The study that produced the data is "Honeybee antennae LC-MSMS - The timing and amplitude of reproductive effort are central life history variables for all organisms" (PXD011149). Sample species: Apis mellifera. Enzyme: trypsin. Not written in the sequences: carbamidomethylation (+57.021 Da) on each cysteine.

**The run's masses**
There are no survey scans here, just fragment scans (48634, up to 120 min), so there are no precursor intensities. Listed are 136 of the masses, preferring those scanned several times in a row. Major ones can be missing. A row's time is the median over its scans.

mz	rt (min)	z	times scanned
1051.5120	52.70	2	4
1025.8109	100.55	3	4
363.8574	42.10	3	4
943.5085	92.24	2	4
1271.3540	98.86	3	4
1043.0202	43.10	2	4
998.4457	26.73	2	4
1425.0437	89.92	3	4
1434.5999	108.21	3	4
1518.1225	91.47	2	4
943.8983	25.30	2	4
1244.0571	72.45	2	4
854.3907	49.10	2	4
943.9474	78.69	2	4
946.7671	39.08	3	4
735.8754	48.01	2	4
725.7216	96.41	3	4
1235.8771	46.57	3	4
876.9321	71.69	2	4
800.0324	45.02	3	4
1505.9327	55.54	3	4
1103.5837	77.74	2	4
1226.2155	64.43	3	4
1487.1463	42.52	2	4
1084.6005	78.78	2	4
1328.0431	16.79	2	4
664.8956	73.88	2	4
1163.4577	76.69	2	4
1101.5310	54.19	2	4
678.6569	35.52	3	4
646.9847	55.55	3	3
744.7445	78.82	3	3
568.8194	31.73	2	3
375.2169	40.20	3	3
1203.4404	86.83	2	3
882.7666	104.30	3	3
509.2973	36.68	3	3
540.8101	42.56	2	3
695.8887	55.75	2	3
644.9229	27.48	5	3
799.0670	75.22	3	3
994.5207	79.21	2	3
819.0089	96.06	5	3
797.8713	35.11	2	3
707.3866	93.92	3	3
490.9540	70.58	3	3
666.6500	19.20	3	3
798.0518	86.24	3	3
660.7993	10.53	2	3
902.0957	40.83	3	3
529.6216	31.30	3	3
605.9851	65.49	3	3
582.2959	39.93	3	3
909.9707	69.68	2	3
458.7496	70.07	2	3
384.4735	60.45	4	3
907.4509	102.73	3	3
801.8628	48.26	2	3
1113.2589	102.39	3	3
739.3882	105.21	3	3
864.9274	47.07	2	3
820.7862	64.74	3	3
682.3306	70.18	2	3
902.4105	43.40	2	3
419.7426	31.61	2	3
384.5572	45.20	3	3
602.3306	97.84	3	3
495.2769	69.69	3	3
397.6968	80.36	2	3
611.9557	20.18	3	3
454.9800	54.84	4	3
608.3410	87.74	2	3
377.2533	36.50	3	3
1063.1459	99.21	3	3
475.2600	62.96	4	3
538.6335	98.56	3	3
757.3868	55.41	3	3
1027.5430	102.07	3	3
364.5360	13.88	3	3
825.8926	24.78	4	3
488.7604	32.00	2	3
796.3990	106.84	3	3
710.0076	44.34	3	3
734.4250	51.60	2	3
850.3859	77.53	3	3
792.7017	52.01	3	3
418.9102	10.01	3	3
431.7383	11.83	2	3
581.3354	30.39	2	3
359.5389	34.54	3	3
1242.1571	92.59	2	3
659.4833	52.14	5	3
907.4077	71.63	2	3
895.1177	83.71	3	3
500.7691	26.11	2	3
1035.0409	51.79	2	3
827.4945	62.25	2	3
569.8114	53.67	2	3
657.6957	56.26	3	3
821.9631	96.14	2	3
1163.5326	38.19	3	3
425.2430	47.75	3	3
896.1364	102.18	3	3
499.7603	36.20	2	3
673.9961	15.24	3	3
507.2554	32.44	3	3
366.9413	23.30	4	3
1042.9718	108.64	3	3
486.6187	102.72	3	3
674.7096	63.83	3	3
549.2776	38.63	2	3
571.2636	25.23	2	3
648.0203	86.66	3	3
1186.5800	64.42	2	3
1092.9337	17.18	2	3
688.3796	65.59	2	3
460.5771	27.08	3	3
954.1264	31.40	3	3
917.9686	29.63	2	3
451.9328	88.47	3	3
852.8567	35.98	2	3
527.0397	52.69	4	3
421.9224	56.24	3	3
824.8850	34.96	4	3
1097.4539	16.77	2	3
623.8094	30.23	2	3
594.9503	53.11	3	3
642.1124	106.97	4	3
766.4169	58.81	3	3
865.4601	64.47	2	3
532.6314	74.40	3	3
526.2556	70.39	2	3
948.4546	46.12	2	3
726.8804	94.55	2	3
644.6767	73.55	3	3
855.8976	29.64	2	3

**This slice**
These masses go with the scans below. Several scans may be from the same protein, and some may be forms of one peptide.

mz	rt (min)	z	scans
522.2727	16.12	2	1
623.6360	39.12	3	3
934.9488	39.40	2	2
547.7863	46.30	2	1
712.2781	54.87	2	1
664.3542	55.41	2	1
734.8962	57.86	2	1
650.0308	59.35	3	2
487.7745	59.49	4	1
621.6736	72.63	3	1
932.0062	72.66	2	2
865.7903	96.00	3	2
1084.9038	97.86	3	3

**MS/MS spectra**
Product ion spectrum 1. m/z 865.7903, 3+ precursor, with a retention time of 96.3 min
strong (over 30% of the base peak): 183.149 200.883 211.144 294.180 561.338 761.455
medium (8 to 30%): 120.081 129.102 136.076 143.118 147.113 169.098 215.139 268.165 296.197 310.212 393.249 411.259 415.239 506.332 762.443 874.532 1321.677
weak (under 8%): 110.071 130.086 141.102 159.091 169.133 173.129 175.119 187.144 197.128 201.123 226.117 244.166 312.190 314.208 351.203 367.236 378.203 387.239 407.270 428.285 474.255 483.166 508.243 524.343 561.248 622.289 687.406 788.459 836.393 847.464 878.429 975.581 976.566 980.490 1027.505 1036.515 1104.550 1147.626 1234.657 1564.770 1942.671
Suggested sequence: PLVTIYTDKNESSGDTISLPAVFK
Estimated confidence: 99%
Source protein: 60S ribosomal protein L4 (LOC408526, A0A7M7MUI0)
Ions assigned:
120.081	imm(F)
129.102	y1-H2O
130.086	y1-NH3
136.076	imm(Y)
141.102	int PA-CO
147.113	y1
169.098	int PA
173.129	int VT-CO
183.149	a2
187.144	int TI-CO
197.128	y3++
201.123	int VT
211.144	b2
215.139	int TI
268.165	int PAV
294.180	y2
296.197	int LVT-H2O
310.212	b3
314.208	int LVT
378.203	int TIY
393.249	y3
411.259	b4
506.332	b5-H2O
524.343	b5
561.338	y5
687.406	b6
761.455	y7
788.459	b7
874.532	y8
975.581	y9
1027.505	y19-H2O++
1036.515	y19++
1147.626	y11
1234.657	y12
1321.677	y13
1564.770	y15

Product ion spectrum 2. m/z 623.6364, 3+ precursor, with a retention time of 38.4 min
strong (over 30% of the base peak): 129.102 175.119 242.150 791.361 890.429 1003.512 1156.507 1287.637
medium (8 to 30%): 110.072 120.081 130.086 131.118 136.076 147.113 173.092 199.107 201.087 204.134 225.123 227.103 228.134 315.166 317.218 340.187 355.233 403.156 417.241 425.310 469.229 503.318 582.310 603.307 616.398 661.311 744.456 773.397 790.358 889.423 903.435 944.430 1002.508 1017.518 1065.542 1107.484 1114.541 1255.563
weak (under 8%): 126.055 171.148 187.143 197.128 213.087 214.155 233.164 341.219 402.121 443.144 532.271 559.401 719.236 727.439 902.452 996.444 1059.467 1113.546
Suggested sequence: AESNLVVPDDDEFYKK
Estimated confidence: 90%
Source protein: Alpha-tocopherol transfer protein isoform X1 (727007, A0A7M7FZI2)
Ions assigned:
120.081	imm(F)
129.102	y1-H2O
130.086	y1-NH3
136.076	imm(Y)
147.113	y1
173.092	a2
201.087	b2
315.166	int SNL
890.429	y15-H2O++
944.430	y7
1059.467	y8
1156.507	y9
1255.563	y10
Apparently also in the isolation window: VQLIEEDLER [z=2] - y1 175.119, b2 228.134, b3 341.219, y3 417.241, y4 532.271, y5 661.311, y6 790.358, y7 903.435

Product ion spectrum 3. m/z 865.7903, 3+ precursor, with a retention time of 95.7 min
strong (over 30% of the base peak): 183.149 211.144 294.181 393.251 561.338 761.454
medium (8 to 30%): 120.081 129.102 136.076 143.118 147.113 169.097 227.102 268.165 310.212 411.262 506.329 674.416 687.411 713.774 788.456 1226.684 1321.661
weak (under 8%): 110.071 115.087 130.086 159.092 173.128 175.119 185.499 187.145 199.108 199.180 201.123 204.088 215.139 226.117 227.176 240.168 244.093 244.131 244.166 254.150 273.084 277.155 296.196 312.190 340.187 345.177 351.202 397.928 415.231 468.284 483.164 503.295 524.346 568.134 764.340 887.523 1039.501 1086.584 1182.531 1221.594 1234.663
Same precursor as scan 1. The peaks in common include that scan's b6, b7, y1, y2, y3, y5, y7 and y12.
Suggested sequence: PLVTIYTDKNESSGDTISLPAVFK
Estimated confidence: 99%
Source protein: 60S ribosomal protein L4 (LOC408526, A0A7M7MUI0)
Ions assigned:
120.081	imm(F)
129.102	y1-H2O
130.086	y1-NH3
136.076	imm(Y)
147.113	y1
169.097	int PA
173.128	int VT-CO
183.149	a2
187.145	int TI-CO
201.123	int VT
211.144	b2
215.139	int TI
244.093	int NE
244.131	int DK
268.165	int PAV
277.155	y2-NH3
294.181	y2
310.212	b3
345.177	int TDK
393.251	y3
411.262	b4
415.231	int PAVF
506.329	b5-H2O
524.346	b5
561.338	y5
674.416	y6
687.411	b6
761.454	y7
788.456	b7
1234.663	y12

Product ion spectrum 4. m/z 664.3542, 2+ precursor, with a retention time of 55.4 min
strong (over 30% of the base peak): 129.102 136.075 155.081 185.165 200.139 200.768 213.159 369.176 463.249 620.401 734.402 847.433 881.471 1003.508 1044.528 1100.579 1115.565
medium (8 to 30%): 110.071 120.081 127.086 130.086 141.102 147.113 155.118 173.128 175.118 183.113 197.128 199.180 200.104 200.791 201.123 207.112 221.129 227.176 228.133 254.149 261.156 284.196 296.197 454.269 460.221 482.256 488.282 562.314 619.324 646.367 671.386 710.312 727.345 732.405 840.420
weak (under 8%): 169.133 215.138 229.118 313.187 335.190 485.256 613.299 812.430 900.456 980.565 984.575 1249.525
Suggested sequence: NIPGVDLMNINK
Estimated confidence: 99%
Source protein: 60S ribosomal protein L4 (LOC408526, A0A7M7MUI0)
Ions assigned:
129.102	y1-H2O
130.086	y1-NH3
147.113	y1
200.139	a2
228.133	b2
254.149	int PGV
261.156	y2
369.176	int PGVD
488.282	y4
613.299	int PGVDLM
619.324	y5
732.405	y6
812.430	a8
840.420	b8
847.433	y7
1003.508	y9
1100.579	y10

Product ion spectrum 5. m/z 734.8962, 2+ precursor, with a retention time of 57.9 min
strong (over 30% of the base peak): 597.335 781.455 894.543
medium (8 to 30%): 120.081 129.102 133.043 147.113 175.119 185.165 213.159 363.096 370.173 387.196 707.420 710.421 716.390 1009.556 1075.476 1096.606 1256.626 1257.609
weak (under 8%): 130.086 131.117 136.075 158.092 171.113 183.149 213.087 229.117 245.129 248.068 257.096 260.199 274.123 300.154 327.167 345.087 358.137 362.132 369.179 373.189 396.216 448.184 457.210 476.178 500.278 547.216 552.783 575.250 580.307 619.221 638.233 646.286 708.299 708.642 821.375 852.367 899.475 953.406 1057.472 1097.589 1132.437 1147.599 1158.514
Suggested sequence: VLCSDIAIPLPDR
Estimated confidence: 99%
Source protein: Alpha-tocopherol transfer protein isoform X1 (727007, A0A7M7FZI2)
Ions assigned:
133.043	imm(C(cam))
158.092	y1-NH3
175.119	y1
185.165	a2
213.087	int PD
213.159	b2
229.117	int DI
248.068	int CS
274.123	int LC
300.154	int DIA
345.087	int CSD-H2O
363.096	int CSD
370.173	y3-NH3
373.189	b3
387.196	y3
476.178	int LCSD
500.278	y4
575.250	b5
580.307	y5-NH3
597.335	y5
710.421	y6
781.455	y7
894.543	y8
1009.556	y9
1096.606	y10
1256.626	y11

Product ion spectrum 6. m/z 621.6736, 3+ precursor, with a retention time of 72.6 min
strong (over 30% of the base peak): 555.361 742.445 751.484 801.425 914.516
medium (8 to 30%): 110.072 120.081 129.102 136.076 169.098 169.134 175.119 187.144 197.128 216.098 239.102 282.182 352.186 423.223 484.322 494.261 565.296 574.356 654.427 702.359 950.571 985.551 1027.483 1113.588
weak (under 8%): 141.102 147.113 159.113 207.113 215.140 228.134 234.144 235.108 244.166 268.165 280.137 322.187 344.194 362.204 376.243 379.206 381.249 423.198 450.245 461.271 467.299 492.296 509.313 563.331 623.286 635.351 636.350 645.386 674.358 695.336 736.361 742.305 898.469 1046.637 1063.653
Suggested sequence: YAMVSAIAASGVPALVQSK
Estimated confidence: 99%
Source protein: 60S ribosomal protein L4 (LOC408526, A0A7M7MUI0)
Ions assigned:
129.102	y1-H2O
136.076	imm(Y)
147.113	y1
207.113	a2
216.098	int ASG
234.144	y2
235.108	b2
268.165	int VPA
282.182	int PAL
344.194	y3-H2O
362.204	y3
381.249	int VPAL
461.271	y4
574.356	y5
623.286	b6
645.386	y6
742.445	y7

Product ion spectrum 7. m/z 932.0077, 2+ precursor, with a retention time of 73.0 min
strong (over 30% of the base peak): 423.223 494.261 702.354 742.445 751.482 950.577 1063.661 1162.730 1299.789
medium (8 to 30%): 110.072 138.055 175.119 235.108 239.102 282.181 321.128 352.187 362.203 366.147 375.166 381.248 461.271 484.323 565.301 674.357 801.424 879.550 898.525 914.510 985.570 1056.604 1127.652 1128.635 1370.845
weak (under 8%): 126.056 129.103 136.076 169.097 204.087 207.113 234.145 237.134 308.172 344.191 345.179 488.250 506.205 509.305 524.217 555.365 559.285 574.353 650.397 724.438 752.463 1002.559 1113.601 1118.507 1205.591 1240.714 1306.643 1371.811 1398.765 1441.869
The same neutral mass as scan 6, in a different charge state and at about the same time. The peaks in common include that scan's b2, y2, y3, y4, y5 and y7.
Suggested sequence: YAMVSAIAASGVPALVQSK
Estimated confidence: 99%
Source protein: 60S ribosomal protein L4 (LOC408526, A0A7M7MUI0)
Ions assigned:
129.103	y1-H2O
136.076	imm(Y)
207.113	a2
234.145	y2
235.108	b2
282.181	int PAL
344.191	y3-H2O
345.179	y3-NH3
362.203	y3
366.147	b3
381.248	int VPAL
461.271	y4
509.305	int PALVQ
574.353	y5
724.438	y7-H2O
742.445	y7
985.570	y10
1056.604	y11
1240.714	y13

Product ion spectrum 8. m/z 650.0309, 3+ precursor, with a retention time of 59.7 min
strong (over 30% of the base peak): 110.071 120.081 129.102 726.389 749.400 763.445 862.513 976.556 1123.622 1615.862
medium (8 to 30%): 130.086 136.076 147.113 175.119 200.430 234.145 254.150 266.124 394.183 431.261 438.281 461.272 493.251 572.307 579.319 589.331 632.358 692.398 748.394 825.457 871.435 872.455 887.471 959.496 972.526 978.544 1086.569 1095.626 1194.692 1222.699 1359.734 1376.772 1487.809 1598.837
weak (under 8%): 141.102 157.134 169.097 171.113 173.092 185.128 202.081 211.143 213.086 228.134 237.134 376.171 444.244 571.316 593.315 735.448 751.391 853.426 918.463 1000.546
Suggested sequence: APIRPDIVNFVHQQVSK
Estimated confidence: 99%
Source protein: 60S ribosomal protein L4 (LOC408526, A0A7M7MUI0)
Ions assigned:
110.071	imm(H)
120.081	imm(F)
129.102	y1-H2O
130.086	y1-NH3
141.102	a2
147.113	y1
169.097	b2
211.143	int PI
213.086	int PD
228.134	int QV
234.145	y2
237.134	int VH
266.124	int HQ
394.183	int HQQ
438.281	b4
444.244	y4-NH3
461.272	y4
493.251	int VHQQ
571.316	y5-H2O
572.307	y5-NH3
589.331	y5
593.315	y10++
726.389	y6
735.448	a7
763.445	b7
825.457	y7
862.513	b8
972.526	y8
976.556	b9
1086.569	y9
1095.626	a10
1123.622	b10
1194.692	a11
1222.699	b11
1487.809	b13
1598.837	b14-NH3
1615.862	b14

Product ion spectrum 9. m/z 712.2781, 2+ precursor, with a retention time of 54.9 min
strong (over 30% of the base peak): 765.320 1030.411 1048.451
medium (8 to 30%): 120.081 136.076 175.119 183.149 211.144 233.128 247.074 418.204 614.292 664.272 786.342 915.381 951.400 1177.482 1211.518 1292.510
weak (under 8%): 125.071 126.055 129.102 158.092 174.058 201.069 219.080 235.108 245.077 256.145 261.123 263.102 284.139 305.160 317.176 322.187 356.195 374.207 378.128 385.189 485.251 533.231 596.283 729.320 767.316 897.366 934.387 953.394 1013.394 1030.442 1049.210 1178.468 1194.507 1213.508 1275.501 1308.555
Suggested sequence: MDFDEGDEYFR
Estimated confidence: 99%
Source protein: Alpha-tocopherol transfer protein isoform X1 (727007, A0A7M7FZI2)
Ions assigned:
120.081	imm(F)
136.076	imm(Y)
158.092	y1-NH3
175.119	y1
219.080	a2
235.108	int DF-CO
245.077	int DE
247.074	b2
263.102	int DF
305.160	y2-NH3
322.187	y2
378.128	int DFD
485.251	y3
596.283	y4-H2O
614.292	y4
729.320	y5
786.342	y6
897.366	y7-H2O
915.381	y7
1013.394	y8-NH3
1030.411	y8
1177.482	y9
1292.510	y10
Apparently also in the isolation window: LPYPWTMDNER [z=2] - b2 211.144, b3 374.207, y3 418.204, y4 533.231, y5 664.272, y6 765.320, y7 951.400, y8 1048.451, y9 1211.518

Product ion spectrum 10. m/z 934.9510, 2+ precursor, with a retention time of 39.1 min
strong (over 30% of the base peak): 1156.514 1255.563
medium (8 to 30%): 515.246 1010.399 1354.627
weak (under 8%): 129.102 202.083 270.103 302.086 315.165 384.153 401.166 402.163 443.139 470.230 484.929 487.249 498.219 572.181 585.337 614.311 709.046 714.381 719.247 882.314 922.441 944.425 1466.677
The same neutral mass as scan 2, in a different charge state. The peaks in common include scan 2's y7, y9 and y10.
Suggested sequence: AESNLVVPDDDEFYKK
Estimated confidence: 90%
Source protein: Alpha-tocopherol transfer protein isoform X1 (727007, A0A7M7FZI2)
Ions assigned:
129.102	y1-H2O
202.083	int SN
270.103	b3-H2O
315.165	int SNL
384.153	b4-H2O
402.163	b4
443.139	int PDDD
487.249	a5
498.219	b5-NH3
515.246	b5
572.181	int PDDDE
585.337	y4
614.311	b6
714.381	y5
719.247	int PDDDEF
944.425	y7
1156.514	y9
1255.563	y10
1354.627	y11

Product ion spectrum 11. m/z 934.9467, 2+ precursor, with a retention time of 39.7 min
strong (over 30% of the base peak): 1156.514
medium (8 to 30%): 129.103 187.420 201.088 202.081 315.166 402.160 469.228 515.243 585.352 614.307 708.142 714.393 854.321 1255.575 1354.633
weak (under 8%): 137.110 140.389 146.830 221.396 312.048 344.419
The same neutral mass as scan 2, in a different charge state. Shared peaks include that scan's b2, y9 and y10.
Suggested sequence: AESNLVVPDDDEFYKK
Estimated confidence: 90%
Source protein: Alpha-tocopherol transfer protein isoform X1 (727007, A0A7M7FZI2)
Ions assigned:
129.103	y1-H2O
201.088	b2
202.081	int SN
315.166	int SNL
402.160	b4
515.243	b5
614.307	b6
714.393	y5
1156.514	y9
1255.575	y10
1354.633	y11

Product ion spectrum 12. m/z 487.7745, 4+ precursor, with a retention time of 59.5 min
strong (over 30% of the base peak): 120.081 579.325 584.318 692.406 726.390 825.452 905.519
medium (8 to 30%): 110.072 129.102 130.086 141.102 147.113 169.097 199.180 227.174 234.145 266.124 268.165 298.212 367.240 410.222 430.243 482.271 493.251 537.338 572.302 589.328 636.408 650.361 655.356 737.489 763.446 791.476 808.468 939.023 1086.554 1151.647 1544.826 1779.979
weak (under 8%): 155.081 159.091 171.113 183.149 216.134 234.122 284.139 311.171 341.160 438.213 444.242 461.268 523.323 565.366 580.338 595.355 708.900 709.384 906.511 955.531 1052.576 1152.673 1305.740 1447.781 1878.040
Same neutral mass as scan 8, in a different charge state and at about the same time. Recurring here: scan 8's b2, b7, y1, y2, y4, y5, y6 and y7.
Suggested sequence: APIRPDIVNFVHQQVSK
Estimated confidence: 99%
Source protein: 60S ribosomal protein L4 (LOC408526, A0A7M7MUI0)
Ions assigned:
110.072	imm(H)
120.081	imm(F)
129.102	y1-H2O
130.086	y1-NH3
141.102	a2
147.113	y1
169.097	b2
216.134	y2-H2O
234.145	y2
266.124	int HQ
444.242	y4-NH3
461.268	y4
482.271	int IRPD
493.251	int VHQQ
572.302	y5-NH3
579.325	int PIRPD
584.318	y10-H2O++
589.328	y5
650.361	b6
692.406	int PIRPDI
726.390	y6
763.446	b7
825.452	y7
939.023	y16++
1779.979	y15

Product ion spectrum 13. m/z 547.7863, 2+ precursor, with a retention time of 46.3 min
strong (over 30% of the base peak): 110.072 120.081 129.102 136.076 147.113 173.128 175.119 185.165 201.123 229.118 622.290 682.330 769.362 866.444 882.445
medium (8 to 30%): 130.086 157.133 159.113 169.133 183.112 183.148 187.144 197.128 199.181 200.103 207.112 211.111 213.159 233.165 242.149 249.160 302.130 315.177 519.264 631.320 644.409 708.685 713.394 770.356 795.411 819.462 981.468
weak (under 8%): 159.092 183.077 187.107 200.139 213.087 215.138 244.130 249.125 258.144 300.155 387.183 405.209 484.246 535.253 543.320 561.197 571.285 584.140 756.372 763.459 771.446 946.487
Suggested sequence: LDALYGTWR
Estimated confidence: 99%
Source protein: 60S ribosomal protein L4 (LOC408526, A0A7M7MUI0)
Ions assigned:
136.076	imm(Y)
159.092	imm(W)
175.119	y1
201.123	a2
211.111	b2-H2O
229.118	b2
300.155	b3
405.209	int ALYG
519.264	y4
682.330	y5
795.411	y6
866.444	y7
981.468	y8

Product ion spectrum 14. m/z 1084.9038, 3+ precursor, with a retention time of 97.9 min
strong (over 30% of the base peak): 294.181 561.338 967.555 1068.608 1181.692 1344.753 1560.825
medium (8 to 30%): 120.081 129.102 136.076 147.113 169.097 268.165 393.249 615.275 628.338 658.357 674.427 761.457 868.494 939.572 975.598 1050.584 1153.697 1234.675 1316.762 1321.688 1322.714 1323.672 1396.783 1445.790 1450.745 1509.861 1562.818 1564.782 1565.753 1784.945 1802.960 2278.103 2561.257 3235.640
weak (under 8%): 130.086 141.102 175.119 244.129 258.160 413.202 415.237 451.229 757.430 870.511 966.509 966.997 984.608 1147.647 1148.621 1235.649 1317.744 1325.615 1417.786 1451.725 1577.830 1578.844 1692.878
Relative to scan 1, the neutral mass is about 657.34 Da heavier. Recurring here: scan 1's y3, y5, y7, y9, y11, y12, y13 and y15. Shifted by that mass: that scan's b2 to 868.494 (b8 here), b3 to 967.555 (b9 here), b4 to 1068.608 (b10 here), b5 to 1181.692 (b11 here), b6 to 1344.753 (b12 here).
Suggested sequence: (ac)-SLSTARPLVTIYTDKNESSGDTISLPAVFK
Estimated confidence: 99%
Source protein: 60S ribosomal protein L4 (LOC408526, A0A7M7MUI0)
Ions assigned:
120.081	imm(F)
129.102	y1-H2O
130.086	y1-NH3
136.076	imm(Y)
141.102	int PA-CO
147.113	y1
169.097	int PA
244.129	int DK
268.165	int PAV
294.181	y2
393.249	y3
413.202	b4-H2O
415.237	int PAVF
561.338	y5
658.357	b6
674.427	y6
761.457	y7
868.494	b8
966.509	b17++
967.555	b9
975.598	y9
1050.584	b10-H2O
1068.608	b10
1147.647	y11
1153.697	a11
1181.692	b11
1234.675	y12
1316.762	a12
1321.688	y13
1344.753	b12
1445.790	b13
1450.745	y14
1560.825	b14
1564.782	y15
1692.878	y16
1784.945	b16-H2O
1802.960	b16
2278.103	b21
2561.257	b24-H2O

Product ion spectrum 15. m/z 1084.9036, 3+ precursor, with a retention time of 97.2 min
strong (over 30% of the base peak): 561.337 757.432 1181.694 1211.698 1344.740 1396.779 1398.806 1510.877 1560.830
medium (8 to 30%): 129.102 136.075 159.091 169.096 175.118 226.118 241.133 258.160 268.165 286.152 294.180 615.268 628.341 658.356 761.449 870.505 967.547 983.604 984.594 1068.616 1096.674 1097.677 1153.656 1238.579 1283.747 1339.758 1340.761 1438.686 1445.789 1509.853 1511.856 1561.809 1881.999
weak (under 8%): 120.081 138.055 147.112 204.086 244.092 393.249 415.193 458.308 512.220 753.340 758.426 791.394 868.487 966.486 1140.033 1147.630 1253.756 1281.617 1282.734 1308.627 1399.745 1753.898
Same precursor as scan 14. The peaks in common include scan 14's b13, b14, y1, y2, y3, y5, y7 and y11.
Suggested sequence: (ac)-SLSTARPLVTIYTDKNESSGDTISLPAVFK
Estimated confidence: 90%
Source protein: 60S ribosomal protein L4 (LOC408526, A0A7M7MUI0)
Ions assigned:
120.081	imm(F)
129.102	y1-H2O
136.075	imm(Y)
147.112	y1
268.165	int PAV
294.180	y2
393.249	y3
561.337	y5
658.356	b6
761.449	y7
868.487	b8
967.547	b9
1068.616	b10
1147.630	y11
1181.694	b11
1281.617	b24-NH3++
1344.740	b12
1445.789	b13
1560.830	b14

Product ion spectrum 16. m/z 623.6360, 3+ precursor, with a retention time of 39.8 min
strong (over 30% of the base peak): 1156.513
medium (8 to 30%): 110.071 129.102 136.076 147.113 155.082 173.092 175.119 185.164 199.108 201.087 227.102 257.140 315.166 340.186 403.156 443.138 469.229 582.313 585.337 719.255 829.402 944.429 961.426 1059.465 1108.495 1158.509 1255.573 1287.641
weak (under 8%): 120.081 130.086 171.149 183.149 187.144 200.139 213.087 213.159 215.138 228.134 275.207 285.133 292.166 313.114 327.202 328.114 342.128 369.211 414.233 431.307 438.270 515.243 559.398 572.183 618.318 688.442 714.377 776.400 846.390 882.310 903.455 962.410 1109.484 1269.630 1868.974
The same precursor as scan 2. Recurring here: scan 2's b2, y1, y7, y8, y9 and y10.
Suggested sequence: AESNLVVPDDDEFYKK
Estimated confidence: 99%
Source protein: Alpha-tocopherol transfer protein isoform X1 (727007, A0A7M7FZI2)
Ions assigned:
120.081	imm(F)
129.102	y1-H2O
130.086	y1-NH3
136.076	imm(Y)
147.113	y1
173.092	a2
201.087	b2
275.207	y2
315.166	int SNL
327.202	int NLV
328.114	int PDD
414.233	int SNLV
438.270	y3
443.138	int PDDD
515.243	b5
572.183	int PDDDE
585.337	y4
714.377	y5
829.402	y6
944.429	y7
1059.465	y8
1156.513	y9
1255.573	y10

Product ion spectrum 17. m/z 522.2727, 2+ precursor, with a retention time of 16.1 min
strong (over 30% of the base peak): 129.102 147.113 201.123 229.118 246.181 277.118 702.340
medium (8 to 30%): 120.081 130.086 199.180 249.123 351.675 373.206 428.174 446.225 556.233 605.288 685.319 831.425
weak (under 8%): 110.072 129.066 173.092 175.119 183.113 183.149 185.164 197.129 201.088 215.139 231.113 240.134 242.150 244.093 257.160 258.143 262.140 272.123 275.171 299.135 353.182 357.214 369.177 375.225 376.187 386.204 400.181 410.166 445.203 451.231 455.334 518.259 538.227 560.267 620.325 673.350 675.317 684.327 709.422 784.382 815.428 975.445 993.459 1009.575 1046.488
Suggested sequence: DLLPSNEQK
Estimated confidence: 99%
Source protein: Alpha-tocopherol transfer protein isoform X1 (727007, A0A7M7FZI2)
Ions assigned:
129.102	y1-H2O
130.086	y1-NH3
147.113	y1
201.123	a2
229.118	b2
244.093	int NE
257.160	y2-H2O
258.143	y2-NH3
275.171	y2
299.135	int PSN
351.675	y6++
386.204	y3-H2O
428.174	int PSNE
518.259	y4
556.233	int PSNEQ
605.288	y5
684.327	y6-H2O
685.319	y6-NH3
702.340	y6
815.428	y7

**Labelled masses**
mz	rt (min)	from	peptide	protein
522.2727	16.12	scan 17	DLLPSNEQK	Alpha-tocopherol transfer protein isoform X1 (A0A7M7FZI2)
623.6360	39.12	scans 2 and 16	AESNLVVPDDDEFYKK	Alpha-tocopherol transfer protein isoform X1 (A0A7M7FZI2)
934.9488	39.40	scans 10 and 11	AESNLVVPDDDEFYKK	Alpha-tocopherol transfer protein isoform X1 (A0A7M7FZI2)
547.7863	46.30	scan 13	LDALYGTWR	60S ribosomal protein L4 (A0A7M7MUI0)
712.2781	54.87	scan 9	MDFDEGDEYFR	Alpha-tocopherol transfer protein isoform X1 (A0A7M7FZI2)
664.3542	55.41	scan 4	NIPGVDLMNINK	60S ribosomal protein L4 (A0A7M7MUI0)
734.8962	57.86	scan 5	VLCSDIAIPLPDR	Alpha-tocopherol transfer protein isoform X1 (A0A7M7FZI2)
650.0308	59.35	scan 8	APIRPDIVNFVHQQVSK	60S ribosomal protein L4 (A0A7M7MUI0)
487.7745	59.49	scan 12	APIRPDIVNFVHQQVSK	60S ribosomal protein L4 (A0A7M7MUI0)
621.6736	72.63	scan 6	YAMVSAIAASGVPALVQSK	60S ribosomal protein L4 (A0A7M7MUI0)
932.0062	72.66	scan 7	YAMVSAIAASGVPALVQSK	60S ribosomal protein L4 (A0A7M7MUI0)
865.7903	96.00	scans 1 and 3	PLVTIYTDKNESSGDTISLPAVFK	60S ribosomal protein L4 (A0A7M7MUI0)
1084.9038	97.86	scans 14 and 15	(ac)-SLSTARPLVTIYTDKNESSGDTISLPAVFK	60S ribosomal protein L4 (A0A7M7MUI0)

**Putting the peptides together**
- Scans 1, 3, 4, 6, 7, 8, 12, 13, 14 and 15: 6 peptides of 60S ribosomal protein L4 (LOC408526, A0A7M7MUI0). These scans cover residues 2-48, 124-142, 225-236 and 262-270 of its 429 residues.
- Scans 2, 5, 9, 10, 11, 16 and 17: 4 peptides of Alpha-tocopherol transfer protein isoform X1 (727007, A0A7M7FZI2). These scans cover residues 33-43, 70-85 and 117-138 of its 317 residues.